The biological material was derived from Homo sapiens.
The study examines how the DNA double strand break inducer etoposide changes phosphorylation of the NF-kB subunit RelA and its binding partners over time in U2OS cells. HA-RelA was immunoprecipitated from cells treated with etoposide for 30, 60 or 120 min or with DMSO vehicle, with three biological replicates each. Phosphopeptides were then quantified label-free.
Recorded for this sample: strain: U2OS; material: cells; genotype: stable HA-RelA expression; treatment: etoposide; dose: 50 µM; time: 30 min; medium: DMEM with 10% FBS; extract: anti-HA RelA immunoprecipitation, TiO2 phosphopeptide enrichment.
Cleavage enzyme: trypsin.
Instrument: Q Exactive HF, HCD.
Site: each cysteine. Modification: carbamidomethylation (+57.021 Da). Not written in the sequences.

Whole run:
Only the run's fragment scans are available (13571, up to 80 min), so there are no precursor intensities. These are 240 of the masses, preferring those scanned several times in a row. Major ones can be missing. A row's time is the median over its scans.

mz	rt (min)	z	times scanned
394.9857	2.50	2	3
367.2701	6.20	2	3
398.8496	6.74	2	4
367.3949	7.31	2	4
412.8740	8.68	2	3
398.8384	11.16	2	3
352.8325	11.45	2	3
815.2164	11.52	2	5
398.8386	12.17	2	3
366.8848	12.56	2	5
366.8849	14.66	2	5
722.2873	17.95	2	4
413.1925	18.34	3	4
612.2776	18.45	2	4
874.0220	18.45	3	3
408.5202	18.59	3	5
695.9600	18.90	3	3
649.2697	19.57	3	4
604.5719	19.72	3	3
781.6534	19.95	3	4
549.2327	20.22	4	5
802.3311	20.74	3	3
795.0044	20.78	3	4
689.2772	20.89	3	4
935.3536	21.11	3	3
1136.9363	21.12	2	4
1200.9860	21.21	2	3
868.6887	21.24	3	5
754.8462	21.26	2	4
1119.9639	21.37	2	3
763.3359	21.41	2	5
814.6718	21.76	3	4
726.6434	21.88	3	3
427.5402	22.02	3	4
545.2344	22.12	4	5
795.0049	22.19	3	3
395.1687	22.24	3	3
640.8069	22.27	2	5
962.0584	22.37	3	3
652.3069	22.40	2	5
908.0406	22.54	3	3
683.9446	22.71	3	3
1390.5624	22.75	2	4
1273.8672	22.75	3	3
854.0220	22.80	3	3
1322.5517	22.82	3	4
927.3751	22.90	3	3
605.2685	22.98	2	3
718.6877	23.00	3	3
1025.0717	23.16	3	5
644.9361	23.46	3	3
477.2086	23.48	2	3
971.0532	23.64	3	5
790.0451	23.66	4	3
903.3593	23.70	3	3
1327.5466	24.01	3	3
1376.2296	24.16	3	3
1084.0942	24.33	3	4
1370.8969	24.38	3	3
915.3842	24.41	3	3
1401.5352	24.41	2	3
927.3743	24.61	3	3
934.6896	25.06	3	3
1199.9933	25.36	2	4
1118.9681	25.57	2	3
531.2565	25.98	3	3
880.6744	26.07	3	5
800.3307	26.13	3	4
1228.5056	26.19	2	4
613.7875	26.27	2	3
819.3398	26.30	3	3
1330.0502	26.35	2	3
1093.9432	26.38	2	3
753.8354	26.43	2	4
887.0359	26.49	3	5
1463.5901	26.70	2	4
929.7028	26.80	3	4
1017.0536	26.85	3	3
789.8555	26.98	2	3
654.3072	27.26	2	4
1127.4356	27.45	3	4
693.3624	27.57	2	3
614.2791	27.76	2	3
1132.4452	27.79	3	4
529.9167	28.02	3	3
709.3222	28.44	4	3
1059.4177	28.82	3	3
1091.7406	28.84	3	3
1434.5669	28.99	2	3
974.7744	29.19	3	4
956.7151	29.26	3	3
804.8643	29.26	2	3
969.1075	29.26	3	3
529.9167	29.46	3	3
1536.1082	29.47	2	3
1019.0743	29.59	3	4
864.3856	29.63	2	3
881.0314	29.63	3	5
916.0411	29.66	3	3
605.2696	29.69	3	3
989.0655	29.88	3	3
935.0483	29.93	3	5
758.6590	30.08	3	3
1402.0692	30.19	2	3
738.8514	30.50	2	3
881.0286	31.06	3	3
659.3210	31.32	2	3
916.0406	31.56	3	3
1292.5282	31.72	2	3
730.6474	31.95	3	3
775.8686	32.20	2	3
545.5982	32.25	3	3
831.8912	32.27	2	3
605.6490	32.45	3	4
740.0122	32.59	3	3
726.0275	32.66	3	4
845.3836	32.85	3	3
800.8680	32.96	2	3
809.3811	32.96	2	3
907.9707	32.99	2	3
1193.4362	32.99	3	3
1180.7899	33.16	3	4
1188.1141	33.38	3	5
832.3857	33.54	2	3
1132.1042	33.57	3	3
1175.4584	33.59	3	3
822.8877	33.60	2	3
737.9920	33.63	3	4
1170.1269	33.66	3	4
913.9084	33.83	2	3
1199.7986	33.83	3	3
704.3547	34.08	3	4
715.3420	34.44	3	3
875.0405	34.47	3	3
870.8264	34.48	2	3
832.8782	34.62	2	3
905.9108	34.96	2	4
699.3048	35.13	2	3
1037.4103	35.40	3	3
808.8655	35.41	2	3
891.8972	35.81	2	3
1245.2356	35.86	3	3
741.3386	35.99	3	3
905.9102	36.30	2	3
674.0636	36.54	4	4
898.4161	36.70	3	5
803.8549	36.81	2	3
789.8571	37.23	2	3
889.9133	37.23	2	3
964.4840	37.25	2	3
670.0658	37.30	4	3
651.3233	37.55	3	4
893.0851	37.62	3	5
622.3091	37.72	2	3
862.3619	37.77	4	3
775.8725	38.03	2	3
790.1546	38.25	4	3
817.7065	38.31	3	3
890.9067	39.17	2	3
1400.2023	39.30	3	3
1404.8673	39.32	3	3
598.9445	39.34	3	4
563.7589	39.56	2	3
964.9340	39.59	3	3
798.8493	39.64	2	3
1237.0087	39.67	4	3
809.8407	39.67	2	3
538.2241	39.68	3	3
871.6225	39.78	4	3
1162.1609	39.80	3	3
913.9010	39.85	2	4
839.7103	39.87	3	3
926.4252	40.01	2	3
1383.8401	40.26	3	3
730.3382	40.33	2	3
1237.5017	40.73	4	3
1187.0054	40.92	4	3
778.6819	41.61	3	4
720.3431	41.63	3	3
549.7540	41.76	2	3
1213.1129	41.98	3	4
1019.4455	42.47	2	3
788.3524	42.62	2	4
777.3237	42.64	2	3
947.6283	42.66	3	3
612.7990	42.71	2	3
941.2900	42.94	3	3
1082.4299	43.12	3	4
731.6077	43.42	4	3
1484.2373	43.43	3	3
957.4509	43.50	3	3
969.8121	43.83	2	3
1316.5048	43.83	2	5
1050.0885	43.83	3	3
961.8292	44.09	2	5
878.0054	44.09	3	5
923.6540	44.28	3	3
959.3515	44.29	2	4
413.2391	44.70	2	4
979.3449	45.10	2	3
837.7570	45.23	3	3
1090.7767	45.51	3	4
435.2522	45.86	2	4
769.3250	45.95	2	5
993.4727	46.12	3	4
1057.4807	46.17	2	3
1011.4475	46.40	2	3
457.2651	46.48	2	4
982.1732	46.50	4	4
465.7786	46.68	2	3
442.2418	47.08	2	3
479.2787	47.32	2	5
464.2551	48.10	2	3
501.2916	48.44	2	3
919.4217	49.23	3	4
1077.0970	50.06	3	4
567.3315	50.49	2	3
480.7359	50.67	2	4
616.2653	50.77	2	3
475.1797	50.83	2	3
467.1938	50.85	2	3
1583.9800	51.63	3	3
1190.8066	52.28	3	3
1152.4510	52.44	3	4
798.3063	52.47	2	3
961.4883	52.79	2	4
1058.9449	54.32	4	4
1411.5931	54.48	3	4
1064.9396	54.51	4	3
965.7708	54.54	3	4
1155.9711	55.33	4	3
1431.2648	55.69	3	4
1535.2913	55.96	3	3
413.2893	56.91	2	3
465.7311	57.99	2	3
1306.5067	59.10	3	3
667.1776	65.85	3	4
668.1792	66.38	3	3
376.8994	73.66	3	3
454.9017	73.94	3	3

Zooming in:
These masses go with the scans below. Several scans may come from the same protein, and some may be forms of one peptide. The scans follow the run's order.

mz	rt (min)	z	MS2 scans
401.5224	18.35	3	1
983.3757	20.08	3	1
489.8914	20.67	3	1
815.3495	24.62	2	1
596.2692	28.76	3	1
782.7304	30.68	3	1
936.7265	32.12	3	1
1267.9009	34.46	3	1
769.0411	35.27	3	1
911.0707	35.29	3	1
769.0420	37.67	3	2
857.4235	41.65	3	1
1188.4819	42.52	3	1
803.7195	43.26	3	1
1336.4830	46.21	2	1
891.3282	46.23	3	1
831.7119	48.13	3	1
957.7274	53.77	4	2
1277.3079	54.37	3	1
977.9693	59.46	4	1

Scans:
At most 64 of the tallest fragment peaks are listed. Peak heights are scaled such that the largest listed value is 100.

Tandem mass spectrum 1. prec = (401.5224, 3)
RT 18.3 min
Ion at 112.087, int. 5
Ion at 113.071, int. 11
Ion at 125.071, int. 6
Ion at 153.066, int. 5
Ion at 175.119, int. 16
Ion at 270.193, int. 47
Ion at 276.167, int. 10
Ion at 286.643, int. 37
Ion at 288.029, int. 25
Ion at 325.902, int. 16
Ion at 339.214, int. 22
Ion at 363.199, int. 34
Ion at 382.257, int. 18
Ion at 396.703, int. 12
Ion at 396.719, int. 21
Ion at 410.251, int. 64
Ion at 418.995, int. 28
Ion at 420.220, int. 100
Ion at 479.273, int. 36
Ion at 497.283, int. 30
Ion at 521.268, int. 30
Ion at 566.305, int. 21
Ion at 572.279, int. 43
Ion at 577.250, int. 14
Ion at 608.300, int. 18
Candidate: RLS(ph)ASSTGSTR
Confidence: probable, 95%
Protein: Breast cancer anti-estrogen resistance protein 1 (BCAR1, P56945)
Ions assigned:
112.09,Imm-R-NH3
175.12,y1+
270.19,b2+
276.17,y2+
339.21,b3-H3PO4+
363.20,y3+
410.25,b4-H3PO4+
420.22,y4+
497.28,b5-H3PO4+
521.27,y5+
577.25,b5-H2O+
608.30,y6+

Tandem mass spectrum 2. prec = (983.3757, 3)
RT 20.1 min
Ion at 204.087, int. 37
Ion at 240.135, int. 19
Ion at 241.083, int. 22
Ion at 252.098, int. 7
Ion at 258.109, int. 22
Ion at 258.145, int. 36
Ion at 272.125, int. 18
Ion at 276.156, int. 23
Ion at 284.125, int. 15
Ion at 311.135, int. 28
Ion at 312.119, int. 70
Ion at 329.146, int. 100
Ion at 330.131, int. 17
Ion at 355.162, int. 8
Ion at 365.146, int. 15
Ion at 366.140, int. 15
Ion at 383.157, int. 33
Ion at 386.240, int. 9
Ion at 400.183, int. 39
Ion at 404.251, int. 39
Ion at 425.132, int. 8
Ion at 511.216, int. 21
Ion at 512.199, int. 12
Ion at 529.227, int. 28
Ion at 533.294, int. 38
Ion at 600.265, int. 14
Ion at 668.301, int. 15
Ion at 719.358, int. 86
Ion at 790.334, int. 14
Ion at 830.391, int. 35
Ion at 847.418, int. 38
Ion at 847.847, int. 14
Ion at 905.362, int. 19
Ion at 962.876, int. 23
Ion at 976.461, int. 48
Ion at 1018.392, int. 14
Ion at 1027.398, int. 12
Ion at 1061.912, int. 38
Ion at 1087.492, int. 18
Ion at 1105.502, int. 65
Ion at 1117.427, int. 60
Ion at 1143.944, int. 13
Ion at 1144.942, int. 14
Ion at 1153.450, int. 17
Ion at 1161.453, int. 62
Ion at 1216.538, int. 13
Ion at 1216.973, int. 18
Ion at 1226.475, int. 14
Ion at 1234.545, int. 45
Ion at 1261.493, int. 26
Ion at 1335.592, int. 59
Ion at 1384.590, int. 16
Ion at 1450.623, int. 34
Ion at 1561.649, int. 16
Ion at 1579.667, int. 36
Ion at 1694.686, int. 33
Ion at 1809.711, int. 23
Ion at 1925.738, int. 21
Candidate: AQEAEAQS(ph)EDDDEDTEEEQGEEKEK
Confidence: secure, 98%
Protein: Nucleolar MIF4G domain-containing protein 1 (NOM1, Q5C9Z4)
Ions assigned:
258.11,internal QE
258.15,y2-H2O+
272.13,internal AEA
276.16,y2+
311.14,b3-H2O+
312.12,b3-NH3+
329.15,b3+
330.13,internal EAE
383.16,b4-NH3+
386.24,y3-H2O+
400.18,b4+
404.25,y3+
511.22,b5-H2O+
512.20,b5-NH3+
529.23,b5+
533.29,y4+
600.27,b6+
668.30,y11++
719.36,y6+
790.33,y13++
830.39,y7-NH3+
847.42,y7+
847.85,y14++
905.36,y15++
962.88,y16++
976.46,y8+
1018.39,y17-H2O++
1027.40,y17++
1061.91,y18-H3PO4++
1087.49,y9-H2O+
1105.50,y9+
1161.45,y20-H3PO4++
1216.54,y10-H2O+
1234.55,y10+
1261.49,y22-H3PO4++
1335.59,y11+
1450.62,y12+
1561.65,y13-H2O+
1579.67,y13+
1694.69,y14+
1809.71,y15+

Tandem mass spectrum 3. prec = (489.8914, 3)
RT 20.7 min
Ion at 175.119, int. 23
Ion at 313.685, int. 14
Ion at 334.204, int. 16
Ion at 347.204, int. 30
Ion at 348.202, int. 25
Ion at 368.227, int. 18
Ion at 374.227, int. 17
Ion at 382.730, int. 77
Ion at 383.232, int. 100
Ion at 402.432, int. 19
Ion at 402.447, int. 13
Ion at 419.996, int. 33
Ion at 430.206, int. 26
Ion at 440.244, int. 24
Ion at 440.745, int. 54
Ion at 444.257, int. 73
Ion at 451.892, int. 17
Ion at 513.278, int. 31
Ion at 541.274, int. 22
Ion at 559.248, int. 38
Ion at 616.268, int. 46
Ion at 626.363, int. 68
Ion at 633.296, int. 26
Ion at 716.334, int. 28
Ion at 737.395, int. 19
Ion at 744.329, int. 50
Candidate: ARSDEGQLS(ph)PATR
Confidence: secure, 99%
Protein: Plectin (PLEC, Q15149)
Ions assigned:
175.12,y1+
313.69,y6-H3PO4++
347.20,y3+
430.21,b4+
444.26,y4+
513.28,y5-H3PO4+
559.25,b5+
616.27,b6+
626.36,y6-H3PO4+
716.33,a7+
744.33,b7+

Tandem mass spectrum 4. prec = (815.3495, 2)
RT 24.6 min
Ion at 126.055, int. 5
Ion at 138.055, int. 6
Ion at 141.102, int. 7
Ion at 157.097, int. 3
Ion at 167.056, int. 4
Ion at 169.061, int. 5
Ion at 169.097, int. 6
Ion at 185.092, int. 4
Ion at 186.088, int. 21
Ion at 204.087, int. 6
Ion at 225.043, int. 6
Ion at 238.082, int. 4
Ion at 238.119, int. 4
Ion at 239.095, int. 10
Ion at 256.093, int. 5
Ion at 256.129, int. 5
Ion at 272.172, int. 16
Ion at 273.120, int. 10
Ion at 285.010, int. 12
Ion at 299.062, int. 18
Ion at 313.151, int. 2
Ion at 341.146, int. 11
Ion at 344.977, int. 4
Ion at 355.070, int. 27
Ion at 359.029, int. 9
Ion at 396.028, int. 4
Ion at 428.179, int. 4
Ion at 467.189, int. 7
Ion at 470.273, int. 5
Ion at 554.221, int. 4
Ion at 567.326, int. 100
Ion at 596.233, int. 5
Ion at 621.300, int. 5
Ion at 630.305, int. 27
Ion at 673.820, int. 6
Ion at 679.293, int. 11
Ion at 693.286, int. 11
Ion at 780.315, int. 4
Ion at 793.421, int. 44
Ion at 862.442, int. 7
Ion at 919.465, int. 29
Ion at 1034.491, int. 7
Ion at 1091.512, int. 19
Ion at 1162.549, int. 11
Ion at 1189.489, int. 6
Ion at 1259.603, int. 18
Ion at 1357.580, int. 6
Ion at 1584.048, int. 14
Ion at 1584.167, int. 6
Candidate: GQSPAGDGS(ph)PEPPTPR
Confidence: secure, 99%
Protein: Nucleolar protein 6 (NOL6, Q9H6R4)
Ions assigned:
141.10,internal PA-CO
157.10,internal SP-CO
169.06,b2-NH3+
169.10,internal PA
185.09,internal SP
186.09,b2+
238.12,internal SPA-H2O
256.09,b3-NH3+
256.13,internal SPA
272.17,y2+
273.12,b3+
313.15,internal QSP
341.15,internal PAGD
470.27,y4+
567.33,y5+
596.23,b7-NH3+
630.31,y13-H3PO4++
673.82,y14-H3PO4++
679.29,y13++
793.42,y7+
862.44,y8-H3PO4+
919.47,y9-H3PO4+
1034.49,y10-H3PO4+
1091.51,y11-H3PO4+
1162.55,y12-H3PO4+
1189.49,y11+
1259.60,y13-H3PO4+
1357.58,y13+

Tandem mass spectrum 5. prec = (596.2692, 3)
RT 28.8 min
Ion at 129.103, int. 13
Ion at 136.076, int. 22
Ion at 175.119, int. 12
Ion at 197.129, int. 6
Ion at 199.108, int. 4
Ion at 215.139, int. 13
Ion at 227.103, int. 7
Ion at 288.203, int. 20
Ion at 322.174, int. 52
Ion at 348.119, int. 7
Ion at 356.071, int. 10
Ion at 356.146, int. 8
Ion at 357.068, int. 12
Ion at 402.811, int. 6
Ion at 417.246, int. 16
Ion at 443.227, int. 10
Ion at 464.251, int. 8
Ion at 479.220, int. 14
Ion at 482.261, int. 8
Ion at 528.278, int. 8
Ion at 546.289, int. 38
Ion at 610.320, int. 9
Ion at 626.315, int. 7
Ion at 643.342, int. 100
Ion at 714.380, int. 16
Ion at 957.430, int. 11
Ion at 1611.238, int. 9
Candidate: ELKEQYS(ph)DAPEEIR
Confidence: favoured, 75%
Other candidates: ELKEQY(ph)SDAPEEIR - outside chance, 15%
The peaks do not settle the modification site.
Protein: Neuroguidin (NGDN, Q8NEJ9)
Ions assigned for the leading candidate:
136.08,Imm-Y
175.12,y1+
199.11,internal PE-CO
215.14,a2+
227.10,internal PE
288.20,y2+
322.17,y5++
356.15,internal PEE
417.25,y3+
482.26,b4-H2O+
528.28,y4-H2O+
546.29,y4+
610.32,b5-H2O+
626.32,y5-NH3+
643.34,y5+
714.38,y6+

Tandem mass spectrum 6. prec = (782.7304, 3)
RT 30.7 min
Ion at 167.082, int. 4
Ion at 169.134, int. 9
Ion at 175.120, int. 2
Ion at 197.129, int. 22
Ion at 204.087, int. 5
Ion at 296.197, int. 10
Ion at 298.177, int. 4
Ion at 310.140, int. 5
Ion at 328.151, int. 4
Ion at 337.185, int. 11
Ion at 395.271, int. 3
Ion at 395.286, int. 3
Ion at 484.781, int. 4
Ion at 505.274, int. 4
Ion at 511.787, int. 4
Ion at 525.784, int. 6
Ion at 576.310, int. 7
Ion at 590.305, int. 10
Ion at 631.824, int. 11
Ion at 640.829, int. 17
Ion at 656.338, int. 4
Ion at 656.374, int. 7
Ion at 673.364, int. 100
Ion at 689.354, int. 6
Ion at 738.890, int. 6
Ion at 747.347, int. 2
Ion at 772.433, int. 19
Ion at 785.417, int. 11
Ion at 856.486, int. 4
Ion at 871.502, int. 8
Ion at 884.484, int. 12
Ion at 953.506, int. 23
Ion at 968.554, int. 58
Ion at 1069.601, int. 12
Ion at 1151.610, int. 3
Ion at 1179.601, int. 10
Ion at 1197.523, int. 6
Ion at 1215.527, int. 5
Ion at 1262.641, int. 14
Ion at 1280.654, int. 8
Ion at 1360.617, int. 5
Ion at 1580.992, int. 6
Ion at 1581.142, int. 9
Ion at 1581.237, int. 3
Candidate: RKELEEVS(ph)PETPVVPATTQR
Confidence: secure, 99%
Protein: Plectin (PLEC, Q15149)
Ions assigned:
169.13,internal PV-CO
175.12,y1+
197.13,internal PV
296.20,internal PVV
298.18,internal TPV
310.14,internal PET-H2O
328.15,internal PET
337.19,y6++
484.78,y9++
505.27,y4+
525.78,b9-H3PO4++
576.31,y5+
590.31,b10-H3PO4++
640.83,b11-H3PO4++
656.34,y6-NH3+
656.37,b5+
673.36,y6+
689.35,b12-H3PO4++
738.89,b13-H3PO4++
772.43,y7+
785.42,b6+
856.49,a7+
871.50,y8+
884.48,b7+
953.51,b8-H3PO4+
968.55,y9+
1069.60,y10+
1179.60,b10-H3PO4+
1280.65,b11-H3PO4+
1360.62,b11-H2O+

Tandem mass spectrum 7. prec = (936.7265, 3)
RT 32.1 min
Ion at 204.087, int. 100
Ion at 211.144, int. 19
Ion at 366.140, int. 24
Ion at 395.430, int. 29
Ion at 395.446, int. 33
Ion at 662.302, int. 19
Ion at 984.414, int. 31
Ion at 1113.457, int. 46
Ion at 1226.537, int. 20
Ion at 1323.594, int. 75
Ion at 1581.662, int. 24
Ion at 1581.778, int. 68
Candidate: AEQDS(ph)DNKSSTEIPLETCCSSELK
Confidence: outside chance, 15%
Other candidates: AEQDSDNKSS(ph)TEIPLETCCSSELK - outside chance, 15%; AEQDSDNKS(ph)STEIPLETCCSSELK - outside chance, 15%; AEQDSDNKSST(ph)EIPLETCCSSELK - outside chance, 10%
The peaks do not settle the modification site.
Protein: E3 ubiquitin-protein ligase RNF169 (RNF169, Q8NCN4), if the peptide is right
Ions assigned for the leading candidate:
662.30,y11++
984.41,y8+
1113.46,y9+
1226.54,y10+
1323.59,y11+

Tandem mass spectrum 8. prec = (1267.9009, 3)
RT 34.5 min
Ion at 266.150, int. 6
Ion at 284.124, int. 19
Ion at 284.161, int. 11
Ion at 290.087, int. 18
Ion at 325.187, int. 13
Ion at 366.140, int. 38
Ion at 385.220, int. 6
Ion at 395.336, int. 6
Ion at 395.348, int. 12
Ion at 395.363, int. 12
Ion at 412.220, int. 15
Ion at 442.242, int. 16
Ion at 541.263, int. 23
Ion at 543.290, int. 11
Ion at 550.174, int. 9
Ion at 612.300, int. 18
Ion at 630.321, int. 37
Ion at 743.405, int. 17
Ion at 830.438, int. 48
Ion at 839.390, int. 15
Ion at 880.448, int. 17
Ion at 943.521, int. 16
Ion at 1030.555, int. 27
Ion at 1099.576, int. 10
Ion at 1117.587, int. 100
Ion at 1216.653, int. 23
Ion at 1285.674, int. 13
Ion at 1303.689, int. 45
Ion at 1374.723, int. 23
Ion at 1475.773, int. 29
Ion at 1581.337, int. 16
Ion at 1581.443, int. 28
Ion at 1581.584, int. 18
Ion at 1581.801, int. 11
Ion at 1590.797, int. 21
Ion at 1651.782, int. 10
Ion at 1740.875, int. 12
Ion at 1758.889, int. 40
Candidate: SPVQEASS(ph)ATDTDTNSQEDPADTASVSSLSLSTGHTK
Confidence: outside chance, 25%
Other candidates: SPVQEASSATDTDTNS(ph)QEDPADTASVSSLSLSTGHTK - outside chance, 25%; SPVQEAS(ph)SATDTDTNSQEDPADTASVSSLSLSTGHTK - outside chance, 10%; SPVQEASSATDT(ph)DTNSQEDPADTASVSSLSLSTGHTK - outside chance, 10%
The peaks do not settle the modification site.
Protein: Protein FAM91A1 (FAM91A1, Q658Y4), if the peptide is right
Ions assigned for the leading candidate:
266.15,b3-H2O+
284.12,internal DPA
284.16,b3+
325.19,internal PVQ
385.22,y3+
412.22,b4+
442.24,y4+
541.26,b5+
543.29,y5+
612.30,b6+
630.32,y6+
743.41,y7+
830.44,y8+
839.39,b9-H3PO4+
943.52,y9+
1030.56,y10+
1099.58,y11-H2O+
1117.59,y11+
1216.65,y12+
1285.67,y13-H2O+
1303.69,y13+
1374.72,y14+
1475.77,y15+
1590.80,y16+
1740.88,y18-H2O+
1758.89,y18+

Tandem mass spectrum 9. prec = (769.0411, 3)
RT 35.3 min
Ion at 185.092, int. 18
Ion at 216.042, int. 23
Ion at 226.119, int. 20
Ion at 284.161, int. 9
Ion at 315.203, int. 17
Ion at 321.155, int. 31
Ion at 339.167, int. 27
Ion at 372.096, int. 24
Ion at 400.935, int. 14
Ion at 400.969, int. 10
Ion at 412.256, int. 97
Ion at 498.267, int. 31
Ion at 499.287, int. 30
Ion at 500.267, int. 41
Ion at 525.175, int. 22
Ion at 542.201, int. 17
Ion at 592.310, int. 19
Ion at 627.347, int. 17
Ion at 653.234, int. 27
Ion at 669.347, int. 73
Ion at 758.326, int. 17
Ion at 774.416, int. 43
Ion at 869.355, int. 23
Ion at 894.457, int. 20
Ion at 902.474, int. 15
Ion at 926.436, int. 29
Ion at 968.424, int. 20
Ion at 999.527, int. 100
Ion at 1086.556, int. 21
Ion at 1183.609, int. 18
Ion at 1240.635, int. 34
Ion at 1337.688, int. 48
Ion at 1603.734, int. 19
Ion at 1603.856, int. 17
Candidate: AQQGLY(ph)QVPGPSPQFQSPPAK
Confidence: secure, 99%
Protein: Breast cancer anti-estrogen resistance protein 1 (BCAR1, P56945)
Ions assigned:
185.09,internal PS
216.04,Imm-Y(ph)
226.12,internal PQ
315.20,y3+
339.17,internal PGPS
372.10,internal Y(ph)Q
412.26,y4+
498.27,b5+
499.29,y5+
500.27,y9++
542.20,internal QGLY(ph)
592.31,y11++
627.35,y6+
669.35,y13++
774.42,y7+
869.36,b7+
902.47,y8+
968.42,b8+
999.53,y9+
1086.56,y10+
1183.61,y11+
1240.64,y12+
1337.69,y13+

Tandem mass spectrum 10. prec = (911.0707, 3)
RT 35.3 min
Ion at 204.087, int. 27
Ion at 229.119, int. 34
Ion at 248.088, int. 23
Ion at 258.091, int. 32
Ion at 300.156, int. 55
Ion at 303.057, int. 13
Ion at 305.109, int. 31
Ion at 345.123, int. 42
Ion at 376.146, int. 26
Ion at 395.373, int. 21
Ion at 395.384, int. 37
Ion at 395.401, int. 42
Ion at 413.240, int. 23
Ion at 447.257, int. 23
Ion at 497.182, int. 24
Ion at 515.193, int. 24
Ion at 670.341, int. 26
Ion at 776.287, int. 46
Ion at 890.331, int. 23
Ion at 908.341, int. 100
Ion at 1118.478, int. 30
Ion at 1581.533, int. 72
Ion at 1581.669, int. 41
Candidate: VEALQEGPGGCGATAQSPLPCSSTAGDN
Confidence: probable, 90%
Protein: Isoform 2 of Jerky protein homolog (JRK, O75564-2)
Ions assigned:
229.12,b2+
248.09,y2+
258.09,internal PC
300.16,b3+
305.11,y3+
345.12,internal PCS
376.15,y4+
413.24,b4+
670.34,b6+
890.33,y9-H2O+
908.34,y9+
1118.48,y11+

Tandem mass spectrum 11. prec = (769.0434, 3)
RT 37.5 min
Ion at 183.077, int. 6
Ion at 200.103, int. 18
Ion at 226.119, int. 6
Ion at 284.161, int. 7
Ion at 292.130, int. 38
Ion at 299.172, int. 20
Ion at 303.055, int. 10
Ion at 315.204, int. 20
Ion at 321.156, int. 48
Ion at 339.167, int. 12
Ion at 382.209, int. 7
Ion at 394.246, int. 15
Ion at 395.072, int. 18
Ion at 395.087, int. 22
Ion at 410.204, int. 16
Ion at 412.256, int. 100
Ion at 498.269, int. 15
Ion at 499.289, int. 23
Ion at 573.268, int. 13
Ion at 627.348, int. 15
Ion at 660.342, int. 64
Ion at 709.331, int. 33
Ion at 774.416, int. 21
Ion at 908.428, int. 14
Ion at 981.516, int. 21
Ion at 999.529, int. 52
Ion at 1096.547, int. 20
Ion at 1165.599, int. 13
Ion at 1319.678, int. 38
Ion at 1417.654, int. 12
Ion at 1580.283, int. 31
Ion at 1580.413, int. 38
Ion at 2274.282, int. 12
The same precursor as scan 9, but 2 min later. A modification may sit on another residue here, which would move the fragments between the two sites. Recurring here: that scan's b5+, y3+, y4+, y5+, y6+, y7+ and y9+.
Candidate: AQQGLYQVPGPS(ph)PQFQSPPAK
Confidence: secure, 99%
Protein: Breast cancer anti-estrogen resistance protein 1 (BCAR1, P56945)
Ions assigned:
183.08,b2-NH3+
200.10,b2+
226.12,internal PQ
292.13,internal YQ
299.17,internal QGL
315.20,y3+
382.21,internal QVPG
394.25,y4-H2O+
410.20,internal QSPP
412.26,y4+
498.27,b5+
499.29,y5+
627.35,y6+
660.34,y13-H3PO4++
709.33,y13++
774.42,y7+
981.52,y9-H2O+
999.53,y9+
1165.60,y11-H3PO4+
1319.68,y13-H3PO4+
1417.65,y13+

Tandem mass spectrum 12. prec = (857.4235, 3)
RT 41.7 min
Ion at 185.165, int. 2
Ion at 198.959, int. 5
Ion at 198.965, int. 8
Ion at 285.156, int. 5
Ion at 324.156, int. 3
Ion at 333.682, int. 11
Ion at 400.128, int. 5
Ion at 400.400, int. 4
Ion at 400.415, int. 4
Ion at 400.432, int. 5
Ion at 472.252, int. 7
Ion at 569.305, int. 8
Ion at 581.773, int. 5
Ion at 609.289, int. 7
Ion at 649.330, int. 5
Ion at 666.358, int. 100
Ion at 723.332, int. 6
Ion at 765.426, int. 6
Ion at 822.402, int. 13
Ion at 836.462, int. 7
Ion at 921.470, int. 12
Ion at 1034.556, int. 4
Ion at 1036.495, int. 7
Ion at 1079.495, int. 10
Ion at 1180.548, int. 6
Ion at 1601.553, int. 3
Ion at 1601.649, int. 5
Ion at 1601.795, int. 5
Candidate: VLPPEVADGGVVDSGVY(ph)AVPPPAER
Confidence: probable, 85%
Protein: Breast cancer anti-estrogen resistance protein 1 (BCAR1, P56945)
Ions assigned:
185.17,a2+
285.16,y5++
324.16,internal PPE
333.68,y6++
400.13,internal GVY(ph)
472.25,y4+
569.31,y5+
609.29,y11-H2O++
649.33,y6-NH3+
666.36,y6+
765.43,y7+
836.46,y8+
1034.56,b11+
1079.50,y9+

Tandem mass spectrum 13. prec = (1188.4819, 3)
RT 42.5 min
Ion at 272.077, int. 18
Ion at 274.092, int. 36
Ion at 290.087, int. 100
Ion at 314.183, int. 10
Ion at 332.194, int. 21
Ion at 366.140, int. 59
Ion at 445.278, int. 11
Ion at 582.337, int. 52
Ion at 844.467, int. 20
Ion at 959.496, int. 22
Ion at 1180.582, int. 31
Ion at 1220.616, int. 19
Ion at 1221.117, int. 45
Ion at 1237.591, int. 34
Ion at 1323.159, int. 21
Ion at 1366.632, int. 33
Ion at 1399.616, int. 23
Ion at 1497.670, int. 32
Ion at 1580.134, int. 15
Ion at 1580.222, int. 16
Candidate: FTSQDS(ph)PDGQYENSEGGWMEDYDYVHLQGK at M+1
Confidence: uncertain, 55%
Other candidates: FTSQDSPDGQYENS(ph)EGGWMEDYDYVHLQGK at M+1 - outside chance, 15%; FTS(ph)QDSPDGQYENSEGGWMEDYDYVHLQGK at M+1 - outside chance, 10%; FT(ph)SQDSPDGQYENSEGGWMEDYDYVHLQGK at M+1 - outside chance, 5%
The peaks do not settle the modification site.
Protein: Breast cancer anti-estrogen resistance protein 1 (BCAR1, P56945)
Ions assigned for the leading candidate:
314.18,y3-H2O+
332.19,y3+
445.28,y4+
582.34,y5+
844.47,y7+
959.50,y8+
1237.59,y10+
1366.63,y11+
1497.67,y12+

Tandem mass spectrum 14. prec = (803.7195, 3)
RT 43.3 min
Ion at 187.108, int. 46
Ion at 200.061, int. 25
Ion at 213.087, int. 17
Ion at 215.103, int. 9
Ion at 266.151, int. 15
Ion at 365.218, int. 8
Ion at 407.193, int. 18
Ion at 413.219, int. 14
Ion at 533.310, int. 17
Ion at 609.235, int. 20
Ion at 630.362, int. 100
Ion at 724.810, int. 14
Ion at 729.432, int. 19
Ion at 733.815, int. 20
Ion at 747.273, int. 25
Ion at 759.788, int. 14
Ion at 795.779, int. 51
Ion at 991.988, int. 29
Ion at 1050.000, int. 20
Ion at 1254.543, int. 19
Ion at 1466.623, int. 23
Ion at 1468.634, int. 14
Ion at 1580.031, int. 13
Candidate: DVPDGPLLREET(ph)YDVPPAFAK
Confidence: uncertain, 50%
Other candidates: DVPDGPLLREETY(ph)DVPPAFAK - uncertain, 40%
The peaks do not settle the modification site.
Protein: Breast cancer anti-estrogen resistance protein 1 (BCAR1, P56945)
Ions assigned for the leading candidate:
187.11,a2+
213.09,internal PD
215.10,b2+
266.15,internal PPA
365.22,y3+
413.22,internal PPAF
533.31,y5+
630.36,y6+
729.43,y7+
991.99,y17++

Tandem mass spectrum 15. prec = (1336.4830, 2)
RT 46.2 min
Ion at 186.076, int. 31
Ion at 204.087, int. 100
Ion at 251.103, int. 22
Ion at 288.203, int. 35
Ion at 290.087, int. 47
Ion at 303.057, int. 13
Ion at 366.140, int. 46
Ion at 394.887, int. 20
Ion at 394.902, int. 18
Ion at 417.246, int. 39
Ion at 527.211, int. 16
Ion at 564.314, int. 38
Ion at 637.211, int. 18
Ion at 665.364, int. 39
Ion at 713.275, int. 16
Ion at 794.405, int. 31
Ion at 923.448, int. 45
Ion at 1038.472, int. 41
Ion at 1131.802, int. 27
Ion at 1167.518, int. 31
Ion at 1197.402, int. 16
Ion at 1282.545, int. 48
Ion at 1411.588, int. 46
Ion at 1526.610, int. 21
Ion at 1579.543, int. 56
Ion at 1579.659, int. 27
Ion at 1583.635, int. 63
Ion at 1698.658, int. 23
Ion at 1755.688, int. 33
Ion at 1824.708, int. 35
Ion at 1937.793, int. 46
Candidate: DYGDGELS(ph)GDGDEDEDEETFELR
Confidence: probable, 90%
Protein: Pleckstrin homology domain-containing family H member 3 (PLEKHH3, Q7Z736)
Ions assigned:
251.10,a2+
288.20,y2+
417.25,y3+
564.31,y4+
637.21,b6+
665.36,y5+
794.41,y6+
923.45,y7+
1038.47,y8+
1167.52,y9+
1282.55,y10+
1411.59,y11+
1526.61,y12+
1583.64,y13+
1698.66,y14+
1755.69,y15+
1824.71,y16-H3PO4+
1937.79,y17-H3PO4+

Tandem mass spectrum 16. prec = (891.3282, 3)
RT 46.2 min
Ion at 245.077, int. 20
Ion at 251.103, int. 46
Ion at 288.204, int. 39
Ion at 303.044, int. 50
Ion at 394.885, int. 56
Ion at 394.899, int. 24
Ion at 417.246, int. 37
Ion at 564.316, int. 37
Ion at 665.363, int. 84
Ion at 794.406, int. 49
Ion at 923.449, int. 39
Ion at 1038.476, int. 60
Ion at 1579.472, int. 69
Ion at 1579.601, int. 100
The same neutral mass as scan 15, at another charge and at about the same time. Shared peaks include that scan's y2+, y3+, y4+, y5+, y6+, y7+ and y8+.
Candidate: DYGDGELS(ph)GDGDEDEDEETFELR
Confidence: favoured, 75%
Other candidates: DY(ph)GDGELSGDGDEDEDEETFELR - outside chance, 15%
The peaks do not settle the modification site.
Protein: Pleckstrin homology domain-containing family H member 3 (PLEKHH3, Q7Z736)
Ions assigned for the leading candidate:
245.08,internal DE
251.10,a2+
288.20,y2+
417.25,y3+
564.32,y4+
665.36,y5+
794.41,y6+
923.45,y7+
1038.48,y8+

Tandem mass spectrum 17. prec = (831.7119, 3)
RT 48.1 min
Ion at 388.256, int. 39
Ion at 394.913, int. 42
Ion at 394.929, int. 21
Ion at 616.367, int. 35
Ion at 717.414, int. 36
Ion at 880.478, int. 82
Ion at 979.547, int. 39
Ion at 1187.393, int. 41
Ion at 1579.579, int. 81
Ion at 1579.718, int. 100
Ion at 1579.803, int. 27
Candidate: NSITDS(ph)QMDDVEVVYTIDIQK
Confidence: uncertain, 40%
Other candidates: NS(ph)ITDSQMDDVEVVYTIDIQK - outside chance, 30%; NSIT(ph)DSQMDDVEVVYTIDIQK - outside chance, 15%
The peaks do not settle the modification site.
Protein: BRCA1-A complex subunit Abraxas 1 (ABRAXAS1, Q6UWZ7)
Ions assigned for the leading candidate:
388.26,y3+
616.37,y5+
717.41,y6+
880.48,y7+
979.55,y8+
1187.39,b10+

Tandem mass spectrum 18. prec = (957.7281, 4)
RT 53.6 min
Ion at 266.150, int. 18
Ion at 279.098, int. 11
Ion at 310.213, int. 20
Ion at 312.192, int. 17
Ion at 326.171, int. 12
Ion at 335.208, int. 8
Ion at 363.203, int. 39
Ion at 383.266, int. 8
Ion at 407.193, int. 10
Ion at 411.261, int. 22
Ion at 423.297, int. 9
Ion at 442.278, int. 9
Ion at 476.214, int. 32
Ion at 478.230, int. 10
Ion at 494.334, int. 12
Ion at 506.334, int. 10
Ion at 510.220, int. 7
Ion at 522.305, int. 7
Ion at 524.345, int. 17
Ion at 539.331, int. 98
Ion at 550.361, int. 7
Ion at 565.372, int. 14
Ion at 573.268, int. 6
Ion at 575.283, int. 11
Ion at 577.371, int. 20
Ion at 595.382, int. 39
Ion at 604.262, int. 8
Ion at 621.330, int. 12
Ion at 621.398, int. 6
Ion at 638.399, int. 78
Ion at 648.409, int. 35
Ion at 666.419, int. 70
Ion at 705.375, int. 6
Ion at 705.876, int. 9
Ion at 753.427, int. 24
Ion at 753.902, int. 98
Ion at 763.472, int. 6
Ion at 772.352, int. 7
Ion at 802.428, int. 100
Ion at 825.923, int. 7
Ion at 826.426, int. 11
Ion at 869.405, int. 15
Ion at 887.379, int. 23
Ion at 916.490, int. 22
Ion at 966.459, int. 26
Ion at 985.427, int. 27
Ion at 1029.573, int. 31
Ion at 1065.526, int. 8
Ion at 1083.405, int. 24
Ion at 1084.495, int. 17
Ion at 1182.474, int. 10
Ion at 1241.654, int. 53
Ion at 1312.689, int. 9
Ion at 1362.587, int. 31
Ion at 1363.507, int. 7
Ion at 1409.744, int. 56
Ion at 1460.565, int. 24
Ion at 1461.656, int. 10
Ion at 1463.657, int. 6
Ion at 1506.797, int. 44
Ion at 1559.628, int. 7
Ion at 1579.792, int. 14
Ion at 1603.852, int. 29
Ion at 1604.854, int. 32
Candidate: TPLVLAAPPPDS(ph)PPAEDVYDVPPPAPDLYDVPPGLR
Confidence: probable, 85%
Protein: Breast cancer anti-estrogen resistance protein 1 (BCAR1, P56945)
Ions assigned:
266.15,internal APP
279.10,internal YD
310.21,internal PLV
312.19,b3+
326.17,internal PDL
363.20,internal APPP
383.27,a4+
407.19,internal PPPD
411.26,b4+
423.30,internal PLVL
442.28,y4+
478.23,internal PPAPD
494.33,internal PLVLA
506.33,b5-H2O+
510.22,internal PPAED
522.31,y5-NH3+
524.35,b5+
539.33,y5+
565.37,internal PLVLAA
575.28,internal PPPAPD
577.37,b6-H2O+
595.38,b6+
604.26,internal PDLYD
621.33,y11++
638.40,y6+
648.41,b7-H2O+
666.42,b7+
705.38,y13++
705.88,y13++ 13C
753.43,y7+
753.90,y14++
763.47,b8+
802.43,y15++
916.49,y8+
1029.57,y9+
1241.65,y11+
1312.69,y12+
1409.74,y13+
1506.80,y14+
1603.85,y15+
1604.85,y15+ 13C

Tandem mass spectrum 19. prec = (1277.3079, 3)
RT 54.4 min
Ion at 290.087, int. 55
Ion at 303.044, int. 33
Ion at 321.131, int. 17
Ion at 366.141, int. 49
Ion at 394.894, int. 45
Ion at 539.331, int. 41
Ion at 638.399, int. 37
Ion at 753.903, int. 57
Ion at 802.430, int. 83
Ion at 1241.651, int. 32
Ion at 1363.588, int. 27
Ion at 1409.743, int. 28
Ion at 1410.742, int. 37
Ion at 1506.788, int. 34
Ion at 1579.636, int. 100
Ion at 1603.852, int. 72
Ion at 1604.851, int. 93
Candidate: TPLVLAAPPPDS(ph)PPAEDVYDVPPPAPDLYDVPPGLR at M+2
Confidence: uncertain, 40%
Other candidates: T(ph)PLVLAAPPPDSPPAEDVYDVPPPAPDLYDVPPGLR at M+2 - outside chance, 15%; TPLVLAAPPPDSPPAEDVY(ph)DVPPPAPDLYDVPPGLR at M+2 - outside chance, 5%
The peaks do not settle the modification site.
Protein: Breast cancer anti-estrogen resistance protein 1 (BCAR1, P56945), if the peptide is right
Ions assigned for the leading candidate:
539.33,y5+
638.40,y6+
753.90,y14++
802.43,y15++
1241.65,y11+
1409.74,y13+
1410.74,y13+ 13C
1506.79,y14+
1603.85,y15+
1604.85,y15+ 13C

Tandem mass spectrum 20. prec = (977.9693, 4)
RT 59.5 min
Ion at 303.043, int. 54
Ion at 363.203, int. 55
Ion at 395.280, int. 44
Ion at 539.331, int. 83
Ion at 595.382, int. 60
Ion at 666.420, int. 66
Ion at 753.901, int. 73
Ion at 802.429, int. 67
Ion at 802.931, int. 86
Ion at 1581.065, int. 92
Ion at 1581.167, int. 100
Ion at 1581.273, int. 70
Candidate: TPLVLAAPPPDS(ph)PPAEDVY(ph)DVPPPAPDLYDVPPGLR at M+1
Confidence: uncertain, 55%
Protein: Breast cancer anti-estrogen resistance protein 1 (BCAR1, P56945), if the peptide is right
Ions assigned:
363.20,internal APPP
539.33,y5+
595.38,b6+
666.42,b7+
753.90,y14++
802.43,y15++
802.93,y15++ 13C

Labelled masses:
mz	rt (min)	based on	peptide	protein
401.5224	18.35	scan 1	RLS(ph)ASSTGSTR	BCAR1
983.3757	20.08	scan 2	AQEAEAQS(ph)EDDDEDTEEEQGEEKEK	NOM1
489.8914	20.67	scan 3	ARSDEGQLS(ph)PATR	PLEC
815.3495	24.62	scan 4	GQSPAGDGS(ph)PEPPTPR	NOL6
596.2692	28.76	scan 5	ELKEQYS(ph)DAPEEIR (site uncertain)	NGDN
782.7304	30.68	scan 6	RKELEEVS(ph)PETPVVPATTQR	PLEC
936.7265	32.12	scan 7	AEQDS(ph)DNKSSTEIPLETCCSSELK (only a guess)	RNF169, if the peptide is right
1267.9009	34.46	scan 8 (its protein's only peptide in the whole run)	SPVQEASS(ph)ATDTDTNSQEDPADTASVSSLSLSTGHTK (only a guess)	FAM91A1, if the peptide is right (rests on one peptide)
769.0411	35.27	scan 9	AQQGLY(ph)QVPGPSPQFQSPPAK	BCAR1
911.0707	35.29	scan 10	VEALQEGPGGCGATAQSPLPCSSTAGDN	JRK
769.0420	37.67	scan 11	AQQGLYQVPGPS(ph)PQFQSPPAK	BCAR1
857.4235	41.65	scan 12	VLPPEVADGGVVDSGVY(ph)AVPPPAER	BCAR1
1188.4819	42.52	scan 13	FTSQDS(ph)PDGQYENSEGGWMEDYDYVHLQGK at M+1 (site uncertain)	BCAR1
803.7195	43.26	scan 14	DVPDGPLLREET(ph)YDVPPAFAK (site uncertain)	BCAR1
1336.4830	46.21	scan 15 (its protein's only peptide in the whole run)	DYGDGELS(ph)GDGDEDEDEETFELR	PLEKHH3 (rests on one peptide)
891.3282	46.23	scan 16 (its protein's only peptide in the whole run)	DYGDGELS(ph)GDGDEDEDEETFELR (site uncertain)	PLEKHH3 (rests on one peptide)
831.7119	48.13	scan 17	NSITDS(ph)QMDDVEVVYTIDIQK (site uncertain)	ABRAXAS1
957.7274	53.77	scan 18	TPLVLAAPPPDS(ph)PPAEDVYDVPPPAPDLYDVPPGLR	BCAR1
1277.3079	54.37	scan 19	TPLVLAAPPPDS(ph)PPAEDVYDVPPPAPDLYDVPPGLR at M+2 (only a guess)	BCAR1, if the peptide is right
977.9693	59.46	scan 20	TPLVLAAPPPDS(ph)PPAEDVY(ph)DVPPPAPDLYDVPPGLR at M+1 (uncertain)	BCAR1, if the peptide is right

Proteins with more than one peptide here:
- Scans 1, 9, 11, 12, 13, 14 and 18: 6 peptides of Breast cancer anti-estrogen resistance protein 1 (BCAR1, P56945). These scans cover residues 123-143, 315-335, 344-379, 394-418, 426-436 and 643-672 of its 870 residues. Scans 19 and 20 may belong here too.
- Scans 3 and 6: 2 peptides of Plectin (PLEC, Q15149). These scans cover residues 142-161 and 712-724 of its 4684 residues.